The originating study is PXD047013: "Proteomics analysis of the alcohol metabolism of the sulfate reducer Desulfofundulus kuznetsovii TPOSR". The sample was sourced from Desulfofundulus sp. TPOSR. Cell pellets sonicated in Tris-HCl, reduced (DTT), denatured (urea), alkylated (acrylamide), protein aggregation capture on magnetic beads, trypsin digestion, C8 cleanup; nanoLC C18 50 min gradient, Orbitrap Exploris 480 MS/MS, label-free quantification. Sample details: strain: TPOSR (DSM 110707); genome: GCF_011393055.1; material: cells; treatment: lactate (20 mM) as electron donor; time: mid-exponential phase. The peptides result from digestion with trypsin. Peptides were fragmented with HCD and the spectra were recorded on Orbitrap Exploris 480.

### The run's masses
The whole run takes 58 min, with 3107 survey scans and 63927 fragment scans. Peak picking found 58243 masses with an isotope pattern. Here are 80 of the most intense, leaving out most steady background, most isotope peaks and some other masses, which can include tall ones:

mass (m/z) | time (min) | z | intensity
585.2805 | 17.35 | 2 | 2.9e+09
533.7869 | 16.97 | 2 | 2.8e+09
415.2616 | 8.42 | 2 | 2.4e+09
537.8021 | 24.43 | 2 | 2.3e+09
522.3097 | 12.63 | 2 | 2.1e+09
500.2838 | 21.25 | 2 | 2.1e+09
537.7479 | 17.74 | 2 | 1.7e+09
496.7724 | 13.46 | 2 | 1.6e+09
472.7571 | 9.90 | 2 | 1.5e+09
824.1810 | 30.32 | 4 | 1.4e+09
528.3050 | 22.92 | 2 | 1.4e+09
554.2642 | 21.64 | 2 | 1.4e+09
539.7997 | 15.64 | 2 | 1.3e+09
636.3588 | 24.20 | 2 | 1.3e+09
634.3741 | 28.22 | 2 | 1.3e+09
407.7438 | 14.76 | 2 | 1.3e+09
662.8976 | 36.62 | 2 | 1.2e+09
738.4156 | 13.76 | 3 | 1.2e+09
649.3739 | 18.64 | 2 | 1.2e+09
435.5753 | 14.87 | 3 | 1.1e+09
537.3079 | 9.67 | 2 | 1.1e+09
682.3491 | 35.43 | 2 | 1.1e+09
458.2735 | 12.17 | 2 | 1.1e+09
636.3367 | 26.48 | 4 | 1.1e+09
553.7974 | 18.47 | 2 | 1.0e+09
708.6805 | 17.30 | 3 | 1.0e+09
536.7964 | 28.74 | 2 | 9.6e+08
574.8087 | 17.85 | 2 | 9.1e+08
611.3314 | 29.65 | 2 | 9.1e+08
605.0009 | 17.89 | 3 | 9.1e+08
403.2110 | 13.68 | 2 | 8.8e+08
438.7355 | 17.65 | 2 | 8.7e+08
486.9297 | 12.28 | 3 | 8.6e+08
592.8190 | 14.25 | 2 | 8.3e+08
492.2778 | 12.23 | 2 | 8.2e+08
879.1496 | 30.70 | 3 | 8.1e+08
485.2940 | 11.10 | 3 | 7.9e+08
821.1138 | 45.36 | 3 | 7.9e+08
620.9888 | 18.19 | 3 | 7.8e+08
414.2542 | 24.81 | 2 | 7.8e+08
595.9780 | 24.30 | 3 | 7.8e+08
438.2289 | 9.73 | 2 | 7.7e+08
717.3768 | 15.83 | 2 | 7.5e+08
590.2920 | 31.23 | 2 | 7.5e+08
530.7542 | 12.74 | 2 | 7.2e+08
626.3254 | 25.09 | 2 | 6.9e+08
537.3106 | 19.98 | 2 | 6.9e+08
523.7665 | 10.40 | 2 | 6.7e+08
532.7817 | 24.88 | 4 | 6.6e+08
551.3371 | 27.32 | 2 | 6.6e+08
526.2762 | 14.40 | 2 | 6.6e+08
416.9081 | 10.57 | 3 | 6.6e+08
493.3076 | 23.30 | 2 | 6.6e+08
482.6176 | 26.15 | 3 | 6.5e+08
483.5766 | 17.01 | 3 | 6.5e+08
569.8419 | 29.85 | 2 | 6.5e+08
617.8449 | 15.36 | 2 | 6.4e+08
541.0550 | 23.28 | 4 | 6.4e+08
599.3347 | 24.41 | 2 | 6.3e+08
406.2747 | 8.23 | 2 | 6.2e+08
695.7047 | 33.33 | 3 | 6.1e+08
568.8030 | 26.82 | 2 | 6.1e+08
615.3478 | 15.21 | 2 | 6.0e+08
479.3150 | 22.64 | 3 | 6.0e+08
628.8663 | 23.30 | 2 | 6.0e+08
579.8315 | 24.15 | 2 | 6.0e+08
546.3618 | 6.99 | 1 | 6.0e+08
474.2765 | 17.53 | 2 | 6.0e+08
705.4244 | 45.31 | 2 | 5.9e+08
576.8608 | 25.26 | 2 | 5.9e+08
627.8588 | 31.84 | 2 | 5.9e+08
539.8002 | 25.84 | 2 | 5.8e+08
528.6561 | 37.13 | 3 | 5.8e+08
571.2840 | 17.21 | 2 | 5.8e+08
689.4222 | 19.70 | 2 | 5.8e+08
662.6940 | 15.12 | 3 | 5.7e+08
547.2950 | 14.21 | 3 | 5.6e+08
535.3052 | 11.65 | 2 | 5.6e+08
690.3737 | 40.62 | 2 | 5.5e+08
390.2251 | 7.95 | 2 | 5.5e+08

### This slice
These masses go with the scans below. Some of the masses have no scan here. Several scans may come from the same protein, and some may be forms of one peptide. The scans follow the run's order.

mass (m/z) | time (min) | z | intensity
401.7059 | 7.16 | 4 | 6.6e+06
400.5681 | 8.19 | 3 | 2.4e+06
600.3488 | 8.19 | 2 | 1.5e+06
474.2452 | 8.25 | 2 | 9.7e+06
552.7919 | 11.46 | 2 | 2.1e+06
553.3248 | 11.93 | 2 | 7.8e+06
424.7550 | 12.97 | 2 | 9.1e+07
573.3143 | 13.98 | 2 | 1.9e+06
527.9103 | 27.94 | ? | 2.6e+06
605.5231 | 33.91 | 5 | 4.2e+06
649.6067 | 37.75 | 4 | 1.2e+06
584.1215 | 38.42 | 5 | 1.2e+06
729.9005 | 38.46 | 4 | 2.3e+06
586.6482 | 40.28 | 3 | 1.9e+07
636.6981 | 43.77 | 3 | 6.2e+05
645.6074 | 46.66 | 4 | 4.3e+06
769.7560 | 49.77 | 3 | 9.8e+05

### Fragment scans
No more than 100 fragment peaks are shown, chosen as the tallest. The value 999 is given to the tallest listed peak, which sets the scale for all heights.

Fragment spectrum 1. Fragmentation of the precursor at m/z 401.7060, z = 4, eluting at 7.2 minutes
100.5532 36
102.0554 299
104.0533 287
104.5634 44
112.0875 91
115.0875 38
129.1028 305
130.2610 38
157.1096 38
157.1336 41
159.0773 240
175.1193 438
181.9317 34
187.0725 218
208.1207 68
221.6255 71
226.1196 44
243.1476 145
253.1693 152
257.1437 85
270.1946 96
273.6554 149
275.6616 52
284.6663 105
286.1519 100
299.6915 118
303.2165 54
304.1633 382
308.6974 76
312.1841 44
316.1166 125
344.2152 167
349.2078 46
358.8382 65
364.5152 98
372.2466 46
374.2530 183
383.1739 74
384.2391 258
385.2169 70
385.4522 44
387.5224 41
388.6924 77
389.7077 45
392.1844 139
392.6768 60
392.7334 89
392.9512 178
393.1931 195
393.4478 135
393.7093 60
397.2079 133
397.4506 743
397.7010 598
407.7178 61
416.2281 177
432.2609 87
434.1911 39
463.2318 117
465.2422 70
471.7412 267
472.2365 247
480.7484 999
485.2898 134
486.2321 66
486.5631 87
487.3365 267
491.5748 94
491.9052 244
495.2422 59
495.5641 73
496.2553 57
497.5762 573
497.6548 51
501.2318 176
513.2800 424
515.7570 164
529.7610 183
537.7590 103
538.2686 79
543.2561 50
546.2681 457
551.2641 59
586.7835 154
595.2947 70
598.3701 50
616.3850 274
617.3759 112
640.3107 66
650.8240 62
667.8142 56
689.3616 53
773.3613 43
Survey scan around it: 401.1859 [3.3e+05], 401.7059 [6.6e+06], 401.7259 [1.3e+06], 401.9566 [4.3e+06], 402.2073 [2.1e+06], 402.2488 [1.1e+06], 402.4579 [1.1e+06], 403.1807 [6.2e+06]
Fragment ions: 102.0554 -> imm. E, 104.0533 -> imm. M, 112.0875 -> imm. R-NH3, 157.1096 -> y1-H2O, 175.1193 -> y1, 208.1207 -> y3-NH3++, 243.1476 -> internal NK, 253.1693 -> b2-NH3, 257.1437 -> b4++, 270.1946 -> b2, 273.6554 -> y4++, 286.1519 -> y2-H2O, 304.1633 -> y2, 364.5152 -> y8+++, 384.2391 -> b3, 397.2079 -> p-H2O++++, 397.4506 -> p-NH3++++, 397.7010 -> p-NH3++++ M+1, 407.7178 -> y6-NH3++, 416.2281 -> y6++, 432.2609 -> y3, 465.2422 -> b7++, 471.7412 -> y7-H2O++, 472.2365 -> y7-NH3++, 480.7484 -> y7++, 496.2553 -> b4-NH3, 497.5762 -> y11+++, 501.2318 -> internal ENKE, 513.2800 -> b4, 529.7610 -> b8++, 537.7590 -> y8-NH3++, 546.2681 -> y8++, 586.7835 -> b9++, 650.8240 -> b10++, 667.8142 -> y10++, 773.3613 -> b6
Shortlist:
* LRNEMERENKER 0.99
Source protein: Ribonuclease Y (rny, A0A1M6B8V6, Desulfofundulus thermosubterraneus)

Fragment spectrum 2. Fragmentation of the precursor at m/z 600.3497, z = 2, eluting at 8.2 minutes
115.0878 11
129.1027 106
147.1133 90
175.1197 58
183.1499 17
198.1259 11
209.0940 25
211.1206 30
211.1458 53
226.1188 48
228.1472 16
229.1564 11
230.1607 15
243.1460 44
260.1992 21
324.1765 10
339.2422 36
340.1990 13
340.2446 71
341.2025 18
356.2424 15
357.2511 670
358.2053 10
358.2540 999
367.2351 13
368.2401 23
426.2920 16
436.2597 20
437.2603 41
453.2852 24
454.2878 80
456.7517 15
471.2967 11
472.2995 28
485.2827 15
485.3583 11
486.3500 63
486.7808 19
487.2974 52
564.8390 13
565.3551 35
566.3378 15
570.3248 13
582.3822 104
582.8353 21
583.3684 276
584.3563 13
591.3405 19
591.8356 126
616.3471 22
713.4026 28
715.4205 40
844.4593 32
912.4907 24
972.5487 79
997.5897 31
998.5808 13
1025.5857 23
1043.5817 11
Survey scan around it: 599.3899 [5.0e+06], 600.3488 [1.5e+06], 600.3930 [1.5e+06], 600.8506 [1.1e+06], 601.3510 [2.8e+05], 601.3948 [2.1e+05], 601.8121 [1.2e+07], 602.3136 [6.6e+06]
Fragment ions: 175.1197 -> y1, 211.1206 -> b2-NH3, 228.1472 -> b2, 356.2424 -> b3, 358.2053 -> y6++, 456.7517 -> b8++, 485.2827 -> b4, 486.7808 -> y8++, 487.2974 -> y4, 564.8390 -> y9++, 566.3378 -> b5-H2O, 584.3563 -> b5, 591.3405 -> p-H2O++, 591.8356 -> p-NH3++, 616.3471 -> y5, 713.4026 -> b6, 715.4205 -> y6, 844.4593 -> y7, 912.4907 -> b8, 972.5487 -> y8, 997.5897 -> a9, 1025.5857 -> b9
Shortlist:
* ARKEVEAQIR 0.99
Source protein: Ribonuclease Y (rny, A0A1M6B8V6, Desulfofundulus thermosubterraneus)

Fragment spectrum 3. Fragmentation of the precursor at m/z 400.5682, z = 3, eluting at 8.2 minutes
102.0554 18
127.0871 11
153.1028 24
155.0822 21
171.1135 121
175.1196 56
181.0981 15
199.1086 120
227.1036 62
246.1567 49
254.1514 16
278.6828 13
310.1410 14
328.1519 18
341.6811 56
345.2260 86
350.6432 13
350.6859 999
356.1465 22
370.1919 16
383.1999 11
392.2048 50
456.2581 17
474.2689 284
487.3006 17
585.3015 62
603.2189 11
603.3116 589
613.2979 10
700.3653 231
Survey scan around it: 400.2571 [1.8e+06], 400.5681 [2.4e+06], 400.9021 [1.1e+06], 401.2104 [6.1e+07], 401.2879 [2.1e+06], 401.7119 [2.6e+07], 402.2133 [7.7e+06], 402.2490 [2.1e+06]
Fragment ions: 102.0554 -> imm. E, 175.1196 -> y1, 487.3006 -> y4
Shortlist:
* ARKEVEAQIR 0.60
Source protein: Ribonuclease Y (rny, A0A1M6B8V6, Desulfofundulus thermosubterraneus), if the peptide is right
Likely also present: TPEEVAR [z=2] - 199.1086 -> b2, 246.1567 -> y2, 328.1519 -> b3, 345.2260 -> y3, 474.2689 -> y4, 603.3116 -> y5, 700.3653 -> y6

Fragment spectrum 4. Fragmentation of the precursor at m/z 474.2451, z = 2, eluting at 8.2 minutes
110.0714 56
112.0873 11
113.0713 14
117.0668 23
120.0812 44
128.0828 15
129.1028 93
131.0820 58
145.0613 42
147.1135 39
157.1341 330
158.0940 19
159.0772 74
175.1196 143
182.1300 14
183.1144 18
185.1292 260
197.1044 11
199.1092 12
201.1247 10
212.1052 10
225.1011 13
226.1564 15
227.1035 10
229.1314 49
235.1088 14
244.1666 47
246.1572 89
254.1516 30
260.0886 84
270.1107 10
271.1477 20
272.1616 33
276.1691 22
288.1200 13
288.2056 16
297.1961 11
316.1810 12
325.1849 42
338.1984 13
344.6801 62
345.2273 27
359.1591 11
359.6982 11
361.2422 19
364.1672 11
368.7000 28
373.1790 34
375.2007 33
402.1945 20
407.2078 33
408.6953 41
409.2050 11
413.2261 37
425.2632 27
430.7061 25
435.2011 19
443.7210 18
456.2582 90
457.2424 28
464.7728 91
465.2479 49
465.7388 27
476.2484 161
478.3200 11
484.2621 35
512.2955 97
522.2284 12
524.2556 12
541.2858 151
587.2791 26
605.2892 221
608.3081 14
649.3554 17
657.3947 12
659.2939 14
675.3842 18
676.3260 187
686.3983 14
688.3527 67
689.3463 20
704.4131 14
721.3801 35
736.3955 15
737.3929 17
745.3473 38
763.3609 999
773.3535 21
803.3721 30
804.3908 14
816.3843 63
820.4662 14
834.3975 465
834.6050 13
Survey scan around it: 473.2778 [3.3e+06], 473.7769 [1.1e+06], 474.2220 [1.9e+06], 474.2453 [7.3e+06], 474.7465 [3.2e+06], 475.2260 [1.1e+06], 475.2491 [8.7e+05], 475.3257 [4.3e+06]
Fragment ions: 112.0873 -> imm. R-NH3, 131.0820 -> internal AS-CO, 157.1341 -> a2, 158.0940 -> y1-NH3, 159.0772 -> internal AS, 175.1196 -> y1, 185.1292 -> b2, 229.1314 -> y2-NH3, 244.1666 -> a3, 246.1572 -> y2, 254.1516 -> b3-H2O, 270.1107 -> internal SAE-H2O, 272.1616 -> b3, 288.1200 -> internal SAE, 325.1849 -> b4-H2O, 359.1591 -> internal ASAE, 373.1790 -> y7-H2O++, 375.2007 -> y3, 408.6953 -> y8-H2O++, 476.2484 -> y4, 587.2791 -> y5-H2O, 605.2892 -> y5, 676.3260 -> y6, 745.3473 -> y7-H2O, 763.3609 -> y7, 816.3843 -> y8-H2O, 834.3975 -> y8
Shortlist:
* LASAETEAR 0.99
Source protein: Ribonuclease Y (rny, A0A1M6B8V6, Desulfofundulus thermosubterraneus)

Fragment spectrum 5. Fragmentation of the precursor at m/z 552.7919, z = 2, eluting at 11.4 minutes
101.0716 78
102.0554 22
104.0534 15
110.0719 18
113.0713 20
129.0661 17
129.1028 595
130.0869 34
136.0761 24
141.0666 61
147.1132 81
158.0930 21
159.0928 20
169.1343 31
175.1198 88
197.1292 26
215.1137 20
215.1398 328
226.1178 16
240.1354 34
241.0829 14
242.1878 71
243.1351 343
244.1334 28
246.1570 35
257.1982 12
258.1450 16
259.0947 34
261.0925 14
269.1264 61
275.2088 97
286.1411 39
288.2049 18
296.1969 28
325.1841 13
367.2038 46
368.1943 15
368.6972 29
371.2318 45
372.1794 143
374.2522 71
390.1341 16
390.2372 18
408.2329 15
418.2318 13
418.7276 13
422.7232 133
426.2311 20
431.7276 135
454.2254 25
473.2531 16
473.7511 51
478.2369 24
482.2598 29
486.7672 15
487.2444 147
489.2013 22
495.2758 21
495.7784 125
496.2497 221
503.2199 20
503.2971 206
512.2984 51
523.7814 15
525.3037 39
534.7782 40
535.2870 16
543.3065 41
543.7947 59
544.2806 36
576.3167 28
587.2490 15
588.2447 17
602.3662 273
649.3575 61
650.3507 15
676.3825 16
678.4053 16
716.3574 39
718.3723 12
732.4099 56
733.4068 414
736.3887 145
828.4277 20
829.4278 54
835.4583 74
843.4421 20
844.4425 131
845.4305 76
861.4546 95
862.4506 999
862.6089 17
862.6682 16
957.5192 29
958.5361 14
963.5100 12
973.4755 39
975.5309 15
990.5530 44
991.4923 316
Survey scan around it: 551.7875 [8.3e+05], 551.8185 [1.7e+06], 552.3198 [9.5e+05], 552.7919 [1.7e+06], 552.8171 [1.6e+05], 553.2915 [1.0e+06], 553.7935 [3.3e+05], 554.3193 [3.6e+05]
Fragment ions: 102.0554 -> imm. E, 104.0534 -> imm. M, 158.0930 -> y1-NH3, 175.1198 -> y1, 215.1398 -> a2, 240.1354 -> internal EK-H2O, 241.0829 -> internal EE-H2O, 243.1351 -> b2, 246.1570 -> y2, 258.1450 -> internal EK, 259.0947 -> internal EE, 261.0925 -> internal EM, 367.2038 -> y6++, 372.1794 -> b3, 374.2522 -> y3, 390.1341 -> internal EEM, 422.7232 -> y7-H2O++, 431.7276 -> y7++, 487.2444 -> y8-H2O++, 489.2013 -> internal EEMV, 496.2497 -> y8++, 503.2199 -> b4, 503.2971 -> y4, 544.2806 -> p-NH3++, 602.3662 -> y5, 733.4068 -> y6, 844.4425 -> y7-H2O, 845.4305 -> y7-NH3, 862.4506 -> y7, 973.4755 -> y8-H2O, 991.4923 -> y8
Shortlist:
* IEEMVEKAR 0.99
Source protein: Ribonuclease Y (rny, A0A1M6B8V6, Desulfofundulus thermosubterraneus)

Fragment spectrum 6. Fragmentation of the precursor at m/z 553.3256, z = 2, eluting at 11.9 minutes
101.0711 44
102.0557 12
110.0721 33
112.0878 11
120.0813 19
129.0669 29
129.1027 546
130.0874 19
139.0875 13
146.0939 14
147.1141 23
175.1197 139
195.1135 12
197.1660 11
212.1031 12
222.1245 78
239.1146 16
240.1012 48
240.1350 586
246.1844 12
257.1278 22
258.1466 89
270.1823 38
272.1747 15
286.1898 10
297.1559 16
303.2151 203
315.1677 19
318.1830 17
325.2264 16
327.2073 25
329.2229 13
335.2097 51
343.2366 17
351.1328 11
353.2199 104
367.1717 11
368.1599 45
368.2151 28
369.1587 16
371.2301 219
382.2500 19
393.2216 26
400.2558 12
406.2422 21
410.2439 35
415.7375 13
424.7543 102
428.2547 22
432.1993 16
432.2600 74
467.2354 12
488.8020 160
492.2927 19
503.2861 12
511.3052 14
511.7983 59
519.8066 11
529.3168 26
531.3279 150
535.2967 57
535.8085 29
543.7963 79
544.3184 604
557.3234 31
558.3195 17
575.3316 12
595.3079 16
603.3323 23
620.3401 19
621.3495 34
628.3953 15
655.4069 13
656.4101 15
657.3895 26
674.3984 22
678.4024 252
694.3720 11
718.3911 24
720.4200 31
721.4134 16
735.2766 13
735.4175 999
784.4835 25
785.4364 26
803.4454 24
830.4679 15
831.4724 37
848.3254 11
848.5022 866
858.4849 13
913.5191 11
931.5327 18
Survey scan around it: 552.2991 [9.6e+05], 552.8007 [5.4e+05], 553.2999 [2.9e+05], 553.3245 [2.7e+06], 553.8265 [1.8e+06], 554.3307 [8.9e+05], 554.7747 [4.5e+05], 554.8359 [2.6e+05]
Fragment ions: 102.0557 -> a1, 112.0878 -> imm. R-NH3, 120.0813 -> imm. F, 175.1197 -> y1, 240.1350 -> b2-H2O, 258.1466 -> b2, 286.1898 -> y2-NH3, 303.2151 -> y2, 318.1830 -> internal IGF, 343.2366 -> a3, 353.2199 -> b3-H2O, 368.2151 -> y6++, 371.2301 -> b3, 393.2216 -> b7-H2O++, 400.2558 -> a4, 410.2439 -> b4-H2O, 424.7543 -> y7++, 428.2547 -> b4, 432.2600 -> y3, 488.8020 -> y8++, 531.3279 -> y4, 544.3184 -> p-H2O++, 575.3316 -> b5, 674.3984 -> b6, 678.4024 -> y5, 718.3911 -> y6-NH3, 735.4175 -> y6, 785.4364 -> b7-H2O, 803.4454 -> b7, 831.4724 -> y7-NH3, 848.5022 -> y7, 913.5191 -> b8-H2O, 931.5327 -> b8
Shortlist:
* EKIGFVEKR 0.99
Source protein: AAA domain-containing protein (SAMN02745219_02353, A0A1M6IJX8, Desulfofundulus thermosubterraneus)

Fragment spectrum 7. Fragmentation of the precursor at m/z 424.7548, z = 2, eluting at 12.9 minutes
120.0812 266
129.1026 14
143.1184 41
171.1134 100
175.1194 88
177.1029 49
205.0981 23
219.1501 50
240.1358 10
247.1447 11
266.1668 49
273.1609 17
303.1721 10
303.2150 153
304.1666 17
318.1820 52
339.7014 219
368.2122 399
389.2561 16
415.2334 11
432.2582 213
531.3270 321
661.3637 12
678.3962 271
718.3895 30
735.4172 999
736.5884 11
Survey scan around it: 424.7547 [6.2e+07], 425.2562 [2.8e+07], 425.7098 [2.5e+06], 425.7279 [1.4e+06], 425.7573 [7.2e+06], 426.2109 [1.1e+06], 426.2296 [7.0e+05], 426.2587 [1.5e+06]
Against scan 6, the neutral mass is about 257.14 Da lighter. Shared peaks include that scan's y1, y2, y3, y4, y5, y6 and y6++. Shifted by that mass: scan 6's b4 to 171.1134 (b2 here), b5 to 318.1820 (b3 here).
Fragment ions: 120.0812 -> imm. F, 143.1184 -> a2, 171.1134 -> b2, 175.1194 -> y1, 177.1029 -> internal GF-CO, 205.0981 -> internal GF, 219.1501 -> internal FV-CO, 247.1447 -> internal FV, 266.1668 -> y4++, 303.2150 -> y2, 304.1666 -> internal GFV, 318.1820 -> b3, 339.7014 -> y5++, 368.2122 -> y6++, 415.2334 -> y3-NH3, 432.2582 -> y3, 531.3270 -> y4, 661.3637 -> y5-NH3, 678.3962 -> y5, 718.3895 -> y6-NH3, 735.4172 -> y6
Shortlist:
* IGFVEKR 0.99
Source protein: AAA domain-containing protein (SAMN02745219_02353, A0A1M6IJX8, Desulfofundulus thermosubterraneus)

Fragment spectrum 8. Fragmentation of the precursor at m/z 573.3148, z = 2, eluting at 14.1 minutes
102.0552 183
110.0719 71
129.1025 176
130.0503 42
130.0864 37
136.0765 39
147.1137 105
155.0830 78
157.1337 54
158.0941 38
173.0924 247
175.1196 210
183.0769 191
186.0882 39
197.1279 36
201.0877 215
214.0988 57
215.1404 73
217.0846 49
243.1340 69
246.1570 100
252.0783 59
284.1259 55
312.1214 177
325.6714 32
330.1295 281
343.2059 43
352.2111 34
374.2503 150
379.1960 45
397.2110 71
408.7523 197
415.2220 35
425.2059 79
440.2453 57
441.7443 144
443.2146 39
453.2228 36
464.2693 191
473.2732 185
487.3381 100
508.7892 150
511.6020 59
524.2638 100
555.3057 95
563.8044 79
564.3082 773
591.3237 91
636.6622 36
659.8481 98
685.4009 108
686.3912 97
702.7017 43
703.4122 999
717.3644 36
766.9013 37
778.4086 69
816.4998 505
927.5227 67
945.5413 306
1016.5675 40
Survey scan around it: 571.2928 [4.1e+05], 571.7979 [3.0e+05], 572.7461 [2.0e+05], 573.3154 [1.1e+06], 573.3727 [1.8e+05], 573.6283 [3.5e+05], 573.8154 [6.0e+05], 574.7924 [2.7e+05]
Fragment ions: no ion series assigned
Shortlist: no peptide assigned

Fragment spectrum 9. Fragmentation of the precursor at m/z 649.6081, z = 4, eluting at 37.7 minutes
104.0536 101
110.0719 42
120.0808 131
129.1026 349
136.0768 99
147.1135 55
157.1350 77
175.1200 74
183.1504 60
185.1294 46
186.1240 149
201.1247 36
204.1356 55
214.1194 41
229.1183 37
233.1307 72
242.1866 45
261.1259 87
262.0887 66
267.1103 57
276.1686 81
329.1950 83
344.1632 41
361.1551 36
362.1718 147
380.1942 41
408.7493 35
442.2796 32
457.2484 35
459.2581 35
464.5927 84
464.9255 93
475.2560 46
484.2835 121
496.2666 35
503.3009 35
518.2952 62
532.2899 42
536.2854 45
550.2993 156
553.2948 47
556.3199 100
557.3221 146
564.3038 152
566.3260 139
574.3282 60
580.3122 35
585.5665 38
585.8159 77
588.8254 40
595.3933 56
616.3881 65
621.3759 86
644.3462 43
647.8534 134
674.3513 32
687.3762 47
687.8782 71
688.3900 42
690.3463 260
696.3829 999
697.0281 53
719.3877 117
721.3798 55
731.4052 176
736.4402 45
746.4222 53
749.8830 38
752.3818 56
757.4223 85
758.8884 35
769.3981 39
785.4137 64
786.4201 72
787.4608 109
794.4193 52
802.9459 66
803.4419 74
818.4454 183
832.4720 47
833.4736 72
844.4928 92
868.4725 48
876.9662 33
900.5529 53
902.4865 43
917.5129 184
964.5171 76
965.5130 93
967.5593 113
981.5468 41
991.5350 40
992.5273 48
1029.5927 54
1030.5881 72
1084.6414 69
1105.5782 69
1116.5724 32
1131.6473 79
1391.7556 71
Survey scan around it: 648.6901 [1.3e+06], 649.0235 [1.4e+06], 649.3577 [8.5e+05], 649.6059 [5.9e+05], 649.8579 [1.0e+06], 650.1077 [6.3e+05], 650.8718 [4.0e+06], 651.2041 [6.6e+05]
Fragment ions: 104.0536 -> imm. M, 120.0808 -> imm. F, 136.0768 -> imm. Y, 175.1200 -> y1, 186.1240 -> internal KG, 201.1247 -> internal LD-CO, 214.1194 -> internal NV, 229.1183 -> internal LD, 242.1866 -> b2, 261.1259 -> internal IM[Oxidation], 262.0887 -> internal M[Oxidation]N, 276.1686 -> y2, 344.1632 -> internal PYT-H2O, 361.1551 -> internal M[Oxidation]NV, 362.1718 -> internal PYT, 459.2581 -> y8++, 464.5927 -> y12+++, 464.9255 -> y12+++ M+1, 475.2560 -> internal PYTI, 496.2666 -> b8++, 503.3009 -> b4, 518.2952 -> y4, 553.2948 -> b9++, 557.3221 -> y10-H2O++, 566.3260 -> y10++, 574.3282 -> internal PYTIV, 616.3881 -> b5, 647.8534 -> y11++, 687.3762 -> y12-H2O++, 687.8782 -> y12-NH3++, 690.3463 -> y6, 696.3829 -> y12++, 731.4052 -> b6, 785.4137 -> y20+++, 794.4193 -> y14-NH3++, 802.9459 -> y14++, 803.4419 -> y14++ M+1, 818.4454 -> y7, 844.4928 -> b7, 917.5129 -> y8, 991.5350 -> b8, 1030.5881 -> y9, 1105.5782 -> b9, 1131.6473 -> y10, 1391.7556 -> y12
Shortlist:
* IKNFLDIM[Oxidation]NVPYTIVKGDLETR 0.90
Source protein: AAA domain-containing protein (SAMN02745219_02353, A0A1M6IJX8, Desulfofundulus thermosubterraneus)

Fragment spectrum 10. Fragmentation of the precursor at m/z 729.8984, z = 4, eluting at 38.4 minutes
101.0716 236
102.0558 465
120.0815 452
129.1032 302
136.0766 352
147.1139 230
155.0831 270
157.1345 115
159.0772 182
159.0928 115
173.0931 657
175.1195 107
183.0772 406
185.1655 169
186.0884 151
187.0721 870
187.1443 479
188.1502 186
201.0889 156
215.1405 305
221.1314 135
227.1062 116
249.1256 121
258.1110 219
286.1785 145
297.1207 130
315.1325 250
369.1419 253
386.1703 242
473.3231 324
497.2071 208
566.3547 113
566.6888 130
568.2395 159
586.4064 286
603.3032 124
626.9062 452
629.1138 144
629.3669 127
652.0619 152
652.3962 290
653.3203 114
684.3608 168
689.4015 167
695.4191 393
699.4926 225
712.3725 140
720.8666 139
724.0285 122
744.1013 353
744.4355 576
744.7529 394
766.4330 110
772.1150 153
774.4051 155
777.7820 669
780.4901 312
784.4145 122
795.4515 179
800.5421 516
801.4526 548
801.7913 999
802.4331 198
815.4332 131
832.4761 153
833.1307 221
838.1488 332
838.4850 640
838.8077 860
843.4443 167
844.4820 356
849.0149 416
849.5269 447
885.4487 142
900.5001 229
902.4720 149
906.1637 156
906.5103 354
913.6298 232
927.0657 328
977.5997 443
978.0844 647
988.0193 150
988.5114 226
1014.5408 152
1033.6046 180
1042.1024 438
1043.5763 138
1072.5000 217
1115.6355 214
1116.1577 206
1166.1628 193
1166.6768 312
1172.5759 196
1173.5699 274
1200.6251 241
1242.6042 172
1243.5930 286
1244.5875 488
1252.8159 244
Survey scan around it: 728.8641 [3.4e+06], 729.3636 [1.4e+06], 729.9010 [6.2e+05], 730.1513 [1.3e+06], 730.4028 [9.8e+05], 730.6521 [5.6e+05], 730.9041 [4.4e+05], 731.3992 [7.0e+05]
Fragment ions: 101.0716 -> imm. Q, 102.0558 -> a1, 120.0815 -> imm. F, 129.1032 -> y1-H2O, 147.1139 -> y1, 173.0931 -> a2, 183.0772 -> b2-H2O, 201.0889 -> b2, 258.1110 -> b3, 297.1207 -> internal GEQ-H2O, 315.1325 -> internal GEQ, 369.1419 -> b4-H2O, 386.1703 -> internal AGEQ, 473.3231 -> y4, 497.2071 -> b5-H2O, 566.3547 -> y15+++, 566.6888 -> y15+++ M+1, 568.2395 -> b6-H2O, 586.4064 -> y5, 626.9062 -> y11++, 652.0619 -> y18+++, 652.3962 -> y18+++ M+1, 699.4926 -> y6, 744.1013 -> y20+++, 744.4355 -> y20+++ M+1, 777.7820 -> y21+++, 780.4901 -> y14++, 800.5421 -> y7, 801.4526 -> y22+++, 801.7913 -> y22+++ M+1, 815.4332 -> b23+++, 849.0149 -> y15++, 906.1637 -> y25+++, 913.6298 -> y8, 927.0657 -> y17++, 977.5997 -> y18++, 1033.6046 -> y19-NH3++, 1042.1024 -> y19++, 1115.6355 -> y20++, 1166.1628 -> y21++, 1252.8159 -> y11
Shortlist:
* EAGEQATFETGVHGLHPELITLLGRLK 0.99
Source protein: Ribonuclease Y (rny, A0A1M6B8V6, Desulfofundulus thermosubterraneus)

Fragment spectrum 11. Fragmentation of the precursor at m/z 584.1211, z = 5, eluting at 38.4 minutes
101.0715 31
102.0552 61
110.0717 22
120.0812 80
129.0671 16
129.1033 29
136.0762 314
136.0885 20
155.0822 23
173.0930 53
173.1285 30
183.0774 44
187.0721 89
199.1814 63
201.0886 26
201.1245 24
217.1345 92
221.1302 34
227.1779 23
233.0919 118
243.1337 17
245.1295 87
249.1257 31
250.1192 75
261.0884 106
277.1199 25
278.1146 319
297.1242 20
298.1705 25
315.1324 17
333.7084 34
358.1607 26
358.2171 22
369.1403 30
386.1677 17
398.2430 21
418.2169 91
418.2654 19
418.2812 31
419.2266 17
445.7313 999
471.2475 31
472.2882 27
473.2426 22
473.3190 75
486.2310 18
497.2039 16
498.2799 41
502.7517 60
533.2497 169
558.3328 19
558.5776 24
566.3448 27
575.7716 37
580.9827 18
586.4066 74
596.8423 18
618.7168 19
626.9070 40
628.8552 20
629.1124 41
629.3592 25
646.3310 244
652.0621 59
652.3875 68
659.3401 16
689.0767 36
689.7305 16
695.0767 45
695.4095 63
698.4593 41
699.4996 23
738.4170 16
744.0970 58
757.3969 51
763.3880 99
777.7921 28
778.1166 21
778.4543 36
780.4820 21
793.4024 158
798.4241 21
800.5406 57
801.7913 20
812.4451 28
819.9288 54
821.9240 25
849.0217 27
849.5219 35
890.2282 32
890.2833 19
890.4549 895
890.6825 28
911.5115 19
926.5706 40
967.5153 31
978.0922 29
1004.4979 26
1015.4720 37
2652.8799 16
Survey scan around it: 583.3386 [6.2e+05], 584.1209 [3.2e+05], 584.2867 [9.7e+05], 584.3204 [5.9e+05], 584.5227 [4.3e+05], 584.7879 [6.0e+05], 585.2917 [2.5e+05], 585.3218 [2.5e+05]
The same neutral mass as scan 10, at another charge and at about the same time. The peaks in common include that scan's y7, y11++, y14++, y15++, y15+++, y18+++, y20+++ and y21+++.
Fragment ions: 101.0715 -> imm. Q, 102.0552 -> a1, 110.0717 -> imm. H, 120.0812 -> imm. F, 129.1033 -> y1-H2O, 173.0930 -> a2, 183.0774 -> b2-H2O, 201.0886 -> b2, 369.1403 -> b4-H2O, 418.2654 -> y11+++, 473.3190 -> y4, 497.2039 -> b5-H2O, 566.3448 -> y15+++, 586.4066 -> y5, 626.9070 -> y11++, 652.0621 -> y18+++, 695.0767 -> y19+++, 695.4095 -> y19+++ M+1, 699.4996 -> y6, 744.0970 -> y20+++, 777.7921 -> y21+++, 780.4820 -> y14++, 800.5406 -> y7, 849.0217 -> y15++, 849.5219 -> y15++ M+1
Shortlist:
* EAGEQATFETGVHGLHPELITLLGRLK 0.90
Source protein: Ribonuclease Y (rny, A0A1M6B8V6, Desulfofundulus thermosubterraneus)

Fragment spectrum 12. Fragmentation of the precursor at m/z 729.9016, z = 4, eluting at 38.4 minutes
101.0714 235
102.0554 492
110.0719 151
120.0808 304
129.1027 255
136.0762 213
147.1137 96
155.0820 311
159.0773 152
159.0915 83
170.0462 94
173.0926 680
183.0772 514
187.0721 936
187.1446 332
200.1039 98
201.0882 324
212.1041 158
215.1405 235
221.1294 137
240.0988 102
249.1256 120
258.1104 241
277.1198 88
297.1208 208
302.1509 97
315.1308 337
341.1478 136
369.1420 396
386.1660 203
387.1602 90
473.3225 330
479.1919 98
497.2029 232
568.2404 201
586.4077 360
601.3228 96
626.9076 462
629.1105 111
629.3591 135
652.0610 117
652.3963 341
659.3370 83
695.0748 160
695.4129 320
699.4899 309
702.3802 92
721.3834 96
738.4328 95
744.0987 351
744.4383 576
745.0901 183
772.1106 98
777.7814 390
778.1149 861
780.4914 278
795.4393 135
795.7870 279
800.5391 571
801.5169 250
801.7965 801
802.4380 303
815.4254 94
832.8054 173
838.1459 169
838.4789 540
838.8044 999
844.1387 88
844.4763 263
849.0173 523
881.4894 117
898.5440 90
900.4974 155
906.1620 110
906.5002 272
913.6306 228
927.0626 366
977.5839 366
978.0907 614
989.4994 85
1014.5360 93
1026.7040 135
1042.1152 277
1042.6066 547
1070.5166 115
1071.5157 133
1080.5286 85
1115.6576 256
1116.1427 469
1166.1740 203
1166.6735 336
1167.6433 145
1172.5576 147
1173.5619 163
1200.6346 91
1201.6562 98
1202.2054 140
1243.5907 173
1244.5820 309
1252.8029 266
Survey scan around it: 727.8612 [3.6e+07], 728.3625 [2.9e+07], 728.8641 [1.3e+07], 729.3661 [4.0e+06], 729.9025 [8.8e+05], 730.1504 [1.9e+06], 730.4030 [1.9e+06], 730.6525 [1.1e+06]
Same neutral mass as scan 11, at another charge and at about the same time. Recurring here: scan 11's y7, y11++, y14++, y15++, y18+++, y19+++, y20+++ and y21+++.
Fragment ions: 101.0714 -> imm. Q, 102.0554 -> a1, 110.0719 -> imm. H, 120.0808 -> imm. F, 129.1027 -> y1-H2O, 147.1137 -> y1, 173.0926 -> a2, 183.0772 -> b2-H2O, 201.0882 -> b2, 240.0988 -> b3-H2O, 258.1104 -> b3, 297.1208 -> internal GEQ-H2O, 315.1308 -> internal GEQ, 369.1420 -> b4-H2O, 386.1660 -> internal AGEQ, 473.3225 -> y4, 497.2029 -> b5-H2O, 568.2404 -> b6-H2O, 586.4077 -> y5, 626.9076 -> y11++, 652.0610 -> y18+++, 695.0748 -> y19+++, 695.4129 -> y19+++ M+1, 699.4899 -> y6, 744.0987 -> y20+++, 744.4383 -> y20+++ M+1, 777.7814 -> y21+++, 778.1149 -> y21+++ M+1, 780.4914 -> y14++, 800.5391 -> y7, 815.4254 -> b23+++, 844.1387 -> y23+++, 849.0173 -> y15++, 898.5440 -> y16++, 906.1620 -> y25+++, 906.5002 -> y25+++ M+1, 913.6306 -> y8, 927.0626 -> y17++, 977.5839 -> y18++, 978.0907 -> y18++ M+1, 1026.7040 -> y9, 1042.1152 -> y19++, 1115.6576 -> y20++, 1166.1740 -> y21++, 1166.6735 -> y21++ M+1, 1252.8029 -> y11
Shortlist:
* EAGEQATFETGVHGLHPELITLLGRLK 0.99
Source protein: Ribonuclease Y (rny, A0A1M6B8V6, Desulfofundulus thermosubterraneus)

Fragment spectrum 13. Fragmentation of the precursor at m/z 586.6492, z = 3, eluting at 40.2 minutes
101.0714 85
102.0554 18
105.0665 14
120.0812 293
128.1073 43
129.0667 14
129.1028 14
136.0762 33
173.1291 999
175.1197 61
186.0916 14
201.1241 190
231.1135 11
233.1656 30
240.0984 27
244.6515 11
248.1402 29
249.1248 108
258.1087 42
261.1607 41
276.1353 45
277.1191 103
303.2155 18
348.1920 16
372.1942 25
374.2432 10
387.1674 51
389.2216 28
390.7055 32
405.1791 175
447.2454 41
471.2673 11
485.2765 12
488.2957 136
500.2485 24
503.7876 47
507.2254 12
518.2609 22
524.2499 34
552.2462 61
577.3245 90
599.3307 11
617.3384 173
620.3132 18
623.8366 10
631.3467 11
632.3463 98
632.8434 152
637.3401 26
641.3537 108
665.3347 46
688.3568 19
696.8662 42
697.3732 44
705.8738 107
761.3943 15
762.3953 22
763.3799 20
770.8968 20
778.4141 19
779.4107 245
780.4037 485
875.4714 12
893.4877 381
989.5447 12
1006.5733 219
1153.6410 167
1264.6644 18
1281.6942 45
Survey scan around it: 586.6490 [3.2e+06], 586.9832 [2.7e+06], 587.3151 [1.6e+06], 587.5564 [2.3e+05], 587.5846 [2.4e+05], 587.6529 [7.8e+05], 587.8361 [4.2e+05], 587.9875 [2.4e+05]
Fragment ions: 101.0714 -> imm. Q, 102.0554 -> imm. E, 120.0812 -> imm. F, 136.0762 -> imm. Y, 173.1291 -> a2, 175.1197 -> y1, 201.1241 -> b2, 233.1656 -> internal IF-CO, 240.0984 -> internal EQ-H2O, 244.6515 -> y4++, 248.1402 -> internal QF-CO, 249.1248 -> internal FE-CO, 258.1087 -> internal EQ, 261.1607 -> internal IF, 276.1353 -> internal QF, 277.1191 -> internal FE, 303.2155 -> y2, 348.1920 -> b3, 374.2432 -> internal FLL, 387.1674 -> internal FEQ-H2O, 389.2216 -> internal QFL, 390.7055 -> y6++, 405.1791 -> internal FEQ, 447.2454 -> y7++, 471.2673 -> y4-NH3, 488.2957 -> y4, 503.7876 -> y8++, 518.2609 -> internal IFEQ, 552.2462 -> internal FEQF, 577.3245 -> y9++, 599.3307 -> y5-H2O, 617.3384 -> y5, 632.3463 -> y10-H2O++, 632.8434 -> y10-NH3++, 641.3537 -> y10++, 696.8662 -> y11-H2O++, 697.3732 -> y11-H2O++ M+1, 705.8738 -> y11++, 762.3953 -> y6-H2O, 763.3799 -> y6-NH3, 770.8968 -> y12-NH3++, 779.4107 -> y12++, 780.4037 -> y6, 875.4714 -> y7-H2O, 893.4877 -> y7, 989.5447 -> y8-NH3, 1006.5733 -> y8, 1153.6410 -> y9, 1264.6644 -> y10-NH3, 1281.6942 -> y10
Shortlist:
* SIFEQFLLYEGQKR 0.99
Source protein: AAA domain-containing protein (SAMN02745219_02353, A0A1M6IJX8, Desulfofundulus thermosubterraneus)

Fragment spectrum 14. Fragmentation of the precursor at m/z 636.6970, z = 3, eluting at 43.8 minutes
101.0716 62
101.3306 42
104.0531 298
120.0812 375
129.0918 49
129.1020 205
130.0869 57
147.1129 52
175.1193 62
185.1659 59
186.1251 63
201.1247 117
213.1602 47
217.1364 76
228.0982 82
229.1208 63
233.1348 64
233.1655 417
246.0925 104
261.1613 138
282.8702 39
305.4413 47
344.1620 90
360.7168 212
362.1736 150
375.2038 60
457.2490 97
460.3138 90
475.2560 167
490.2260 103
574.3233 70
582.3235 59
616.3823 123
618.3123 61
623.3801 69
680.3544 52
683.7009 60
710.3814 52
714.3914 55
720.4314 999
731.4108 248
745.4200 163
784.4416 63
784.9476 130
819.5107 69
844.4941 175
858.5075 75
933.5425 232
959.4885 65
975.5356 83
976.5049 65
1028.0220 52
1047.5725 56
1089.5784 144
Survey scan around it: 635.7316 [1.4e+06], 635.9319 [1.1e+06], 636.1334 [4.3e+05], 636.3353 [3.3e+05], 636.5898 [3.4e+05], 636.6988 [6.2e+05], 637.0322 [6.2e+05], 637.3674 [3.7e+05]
Against scan 9, the neutral mass is about 687.33 Da lighter. Shared peaks include scan 9's b5, b6 and b7.
Fragment ions: 104.0531 -> imm. M, 120.0812 -> imm. F, 129.1020 -> y1-H2O, 130.0869 -> y1-NH3, 147.1129 -> y1, 185.1659 -> internal IV-CO, 201.1247 -> internal LD-CO, 213.1602 -> internal IV, 229.1208 -> internal LD, 233.1655 -> internal FL-CO, 246.0925 -> internal MN, 261.1613 -> internal FL, 344.1620 -> internal PYT-H2O, 360.7168 -> y6++, 362.1736 -> internal PYT, 375.2038 -> internal NFL, 460.3138 -> y4, 475.2560 -> internal PYTI, 574.3233 -> internal PYTIV, 616.3823 -> b5, 623.3801 -> y5, 720.4314 -> y6, 731.4108 -> b6, 844.4941 -> b7, 933.5425 -> y8, 975.5356 -> b8, 1089.5784 -> b9
Shortlist:
* IKNFLDIMNVPYTIVK 0.99
Source protein: AAA domain-containing protein (SAMN02745219_02353, A0A1M6IJX8, Desulfofundulus thermosubterraneus)

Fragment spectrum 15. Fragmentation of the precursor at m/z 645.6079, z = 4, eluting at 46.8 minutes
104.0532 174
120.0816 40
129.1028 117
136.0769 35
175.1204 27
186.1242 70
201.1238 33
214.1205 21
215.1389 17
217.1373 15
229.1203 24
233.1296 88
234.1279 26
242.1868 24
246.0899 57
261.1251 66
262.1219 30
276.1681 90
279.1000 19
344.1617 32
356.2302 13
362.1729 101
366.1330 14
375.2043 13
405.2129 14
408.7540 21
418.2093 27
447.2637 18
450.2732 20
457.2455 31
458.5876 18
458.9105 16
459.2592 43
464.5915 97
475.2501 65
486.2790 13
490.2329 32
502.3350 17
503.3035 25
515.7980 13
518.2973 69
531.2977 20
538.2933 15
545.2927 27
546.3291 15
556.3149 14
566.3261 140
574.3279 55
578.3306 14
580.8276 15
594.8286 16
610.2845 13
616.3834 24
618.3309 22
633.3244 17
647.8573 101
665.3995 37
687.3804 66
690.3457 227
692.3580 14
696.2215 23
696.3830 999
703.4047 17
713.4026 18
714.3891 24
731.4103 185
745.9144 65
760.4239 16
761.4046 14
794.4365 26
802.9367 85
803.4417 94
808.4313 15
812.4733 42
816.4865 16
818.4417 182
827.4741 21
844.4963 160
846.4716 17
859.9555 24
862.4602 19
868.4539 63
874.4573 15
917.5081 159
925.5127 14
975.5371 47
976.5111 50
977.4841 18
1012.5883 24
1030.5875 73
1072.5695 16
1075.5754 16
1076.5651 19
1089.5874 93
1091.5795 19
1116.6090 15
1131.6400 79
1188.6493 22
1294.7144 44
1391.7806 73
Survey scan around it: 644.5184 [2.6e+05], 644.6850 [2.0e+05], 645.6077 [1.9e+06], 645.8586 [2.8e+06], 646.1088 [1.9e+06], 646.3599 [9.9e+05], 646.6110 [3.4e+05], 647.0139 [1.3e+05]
Compared with scan 9, this peptide measures about 16.00 Da lighter. The peaks in common include scan 9's y8++, y9, y10, y10++, y11++, y12++, y12+++ and y14++. Shifted by that mass, divided by the ion's charge: scan 9's b8 to 975.5371, b9 to 1089.5874, b9++ to 545.2927.
Fragment ions: 104.0532 -> imm. M, 120.0816 -> imm. F, 136.0769 -> imm. Y, 175.1204 -> y1, 186.1242 -> internal KG, 201.1238 -> internal LD-CO, 214.1205 -> internal NV, 215.1389 -> internal TI, 229.1203 -> internal LD, 233.1296 -> internal PY-CO, 242.1868 -> b2, 246.0899 -> internal MN, 261.1251 -> internal PY, 262.1219 -> internal NF, 276.1681 -> y2, 344.1617 -> internal PYT-H2O, 356.2302 -> b3, 362.1729 -> internal PYT, 375.2043 -> internal NFL, 405.2129 -> y3, 459.2592 -> y8++, 464.5915 -> y12+++, 486.2790 -> b4-NH3, 490.2329 -> internal NFLD, 503.3035 -> b4, 515.7980 -> y9++, 518.2973 -> y4, 545.2927 -> b9++, 566.3261 -> y10++, 574.3279 -> internal PYTIV, 594.8286 -> b10++, 616.3834 -> b5, 633.3244 -> y5, 647.8573 -> y11++, 687.3804 -> y12-H2O++, 690.3457 -> y6, 696.3830 -> y12++, 713.4026 -> b6-H2O, 714.3891 -> b6-NH3, 731.4103 -> b6, 745.9144 -> y13++, 794.4365 -> y14-NH3++, 802.9367 -> y14++, 803.4417 -> y14++ M+1, 818.4417 -> y7, 827.4741 -> b7-NH3, 844.4963 -> b7, 859.9555 -> y15-NH3++, 868.4539 -> y15++, 917.5081 -> y8, 975.5371 -> b8, 1012.5883 -> y9-H2O, 1030.5875 -> y9, 1072.5695 -> b9-NH3, 1089.5874 -> b9, 1131.6400 -> y10, 1188.6493 -> b10, 1294.7144 -> y11
Shortlist:
* IKNFLDIMNVPYTIVKGDLETR 0.99
Source protein: AAA domain-containing protein (SAMN02745219_02353, A0A1M6IJX8, Desulfofundulus thermosubterraneus)

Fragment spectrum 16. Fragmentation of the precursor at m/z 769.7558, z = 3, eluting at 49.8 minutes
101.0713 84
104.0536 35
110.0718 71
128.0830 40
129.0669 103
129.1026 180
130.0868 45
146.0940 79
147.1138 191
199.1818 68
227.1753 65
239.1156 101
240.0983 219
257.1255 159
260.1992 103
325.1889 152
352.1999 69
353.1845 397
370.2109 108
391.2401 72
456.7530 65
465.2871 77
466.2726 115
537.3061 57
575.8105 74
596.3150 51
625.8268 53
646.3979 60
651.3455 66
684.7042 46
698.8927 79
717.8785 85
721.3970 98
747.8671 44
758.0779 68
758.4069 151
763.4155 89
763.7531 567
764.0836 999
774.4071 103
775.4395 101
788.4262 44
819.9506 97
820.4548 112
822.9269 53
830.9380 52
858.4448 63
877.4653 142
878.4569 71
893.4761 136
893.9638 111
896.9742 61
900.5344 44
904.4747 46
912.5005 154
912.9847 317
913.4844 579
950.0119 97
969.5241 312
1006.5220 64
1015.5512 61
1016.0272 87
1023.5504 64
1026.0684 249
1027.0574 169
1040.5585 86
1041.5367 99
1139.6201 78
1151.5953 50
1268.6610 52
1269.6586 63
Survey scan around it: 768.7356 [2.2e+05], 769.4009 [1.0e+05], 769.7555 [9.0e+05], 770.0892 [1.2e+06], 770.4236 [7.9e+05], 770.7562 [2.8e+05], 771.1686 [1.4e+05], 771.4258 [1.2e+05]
Fragment ions: 101.0713 -> a1, 104.0536 -> imm. M, 110.0718 -> imm. H, 129.0669 -> internal AG, 129.1026 -> y1-H2O, 130.0868 -> y1-NH3, 147.1138 -> y1, 199.1818 -> internal LL-CO, 227.1753 -> internal LL, 239.1156 -> b2-H2O, 240.0983 -> b2-NH3, 257.1255 -> b2, 260.1992 -> y2, 352.1999 -> b3-H2O, 353.1845 -> b3-NH3, 370.2109 -> b3, 391.2401 -> y3, 465.2871 -> b4-H2O, 466.2726 -> b4-NH3, 537.3061 -> b5-NH3, 646.3979 -> y6, 758.4069 -> y7-NH3, 763.7531 -> p-H2O+++, 764.0836 -> p-NH3+++, 775.4395 -> y7, 822.9269 -> b14-NH3++, 858.4448 -> b15-NH3++, 877.4653 -> y15++, 893.4761 -> b16-H2O++, 893.9638 -> b16-NH3++, 904.4747 -> y16-NH3++, 912.9847 -> y16++, 913.4844 -> y16++ M+1, 950.0119 -> b17-H2O++, 969.5241 -> y17++, 1016.0272 -> b18-NH3++, 1026.0684 -> y18++
Shortlist:
* QQLLAGIEK[Acetyl]EVQH[Oxidation]EAALMIK 0.75
* QQLLAGIEK[Acetyl]EVQHEAALM[Oxidation]IK 0.15
Positional isomers that this scan does not fully resolve.
Source protein: Ribonuclease Y (rny, A0A1M6B8V6, Desulfofundulus thermosubterraneus)

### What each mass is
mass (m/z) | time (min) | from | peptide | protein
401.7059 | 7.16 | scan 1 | LRNEMERENKER | rny
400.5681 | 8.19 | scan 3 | ARKEVEAQIR (uncertain) | rny, if the peptide is right
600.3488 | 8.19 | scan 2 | ARKEVEAQIR | rny
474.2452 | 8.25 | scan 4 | LASAETEAR | rny
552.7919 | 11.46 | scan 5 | IEEMVEKAR | rny
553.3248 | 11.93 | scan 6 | EKIGFVEKR | AAA domain-containing protein (A0A1M6IJX8)
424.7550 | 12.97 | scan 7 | IGFVEKR | AAA domain-containing protein (A0A1M6IJX8)
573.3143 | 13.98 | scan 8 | no label | -
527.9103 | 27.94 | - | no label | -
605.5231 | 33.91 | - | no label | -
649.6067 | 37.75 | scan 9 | IKNFLDIM[Oxidation]NVPYTIVKGDLETR | AAA domain-containing protein (A0A1M6IJX8)
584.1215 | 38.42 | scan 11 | EAGEQATFETGVHGLHPELITLLGRLK | rny
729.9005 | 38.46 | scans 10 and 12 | EAGEQATFETGVHGLHPELITLLGRLK | rny
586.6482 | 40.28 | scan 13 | SIFEQFLLYEGQKR | AAA domain-containing protein (A0A1M6IJX8)
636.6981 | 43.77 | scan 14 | IKNFLDIMNVPYTIVK | AAA domain-containing protein (A0A1M6IJX8)
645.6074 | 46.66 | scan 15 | IKNFLDIMNVPYTIVKGDLETR | AAA domain-containing protein (A0A1M6IJX8)
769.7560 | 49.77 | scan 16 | QQLLAGIEK[Acetyl]EVQH[Oxidation]EAALMIK (site uncertain) | rny

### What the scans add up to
- Scans 1, 2, 4, 5, 10, 11, 12 and 16: 6 peptides of Ribonuclease Y (rny, A0A1M6B8V6, Desulfofundulus thermosubterraneus). These scans cover residues 32-40, 68-79, 149-168 and 276-319 of its 512 residues. Scan 3 may belong here too.
- Scans 6, 7, 9, 13, 14 and 15: 5 peptides of AAA domain-containing protein (SAMN02745219_02353, A0A1M6IJX8, Desulfofundulus thermosubterraneus). These scans cover residues 57-70, 154-175 and 181-189 of its 209 residues.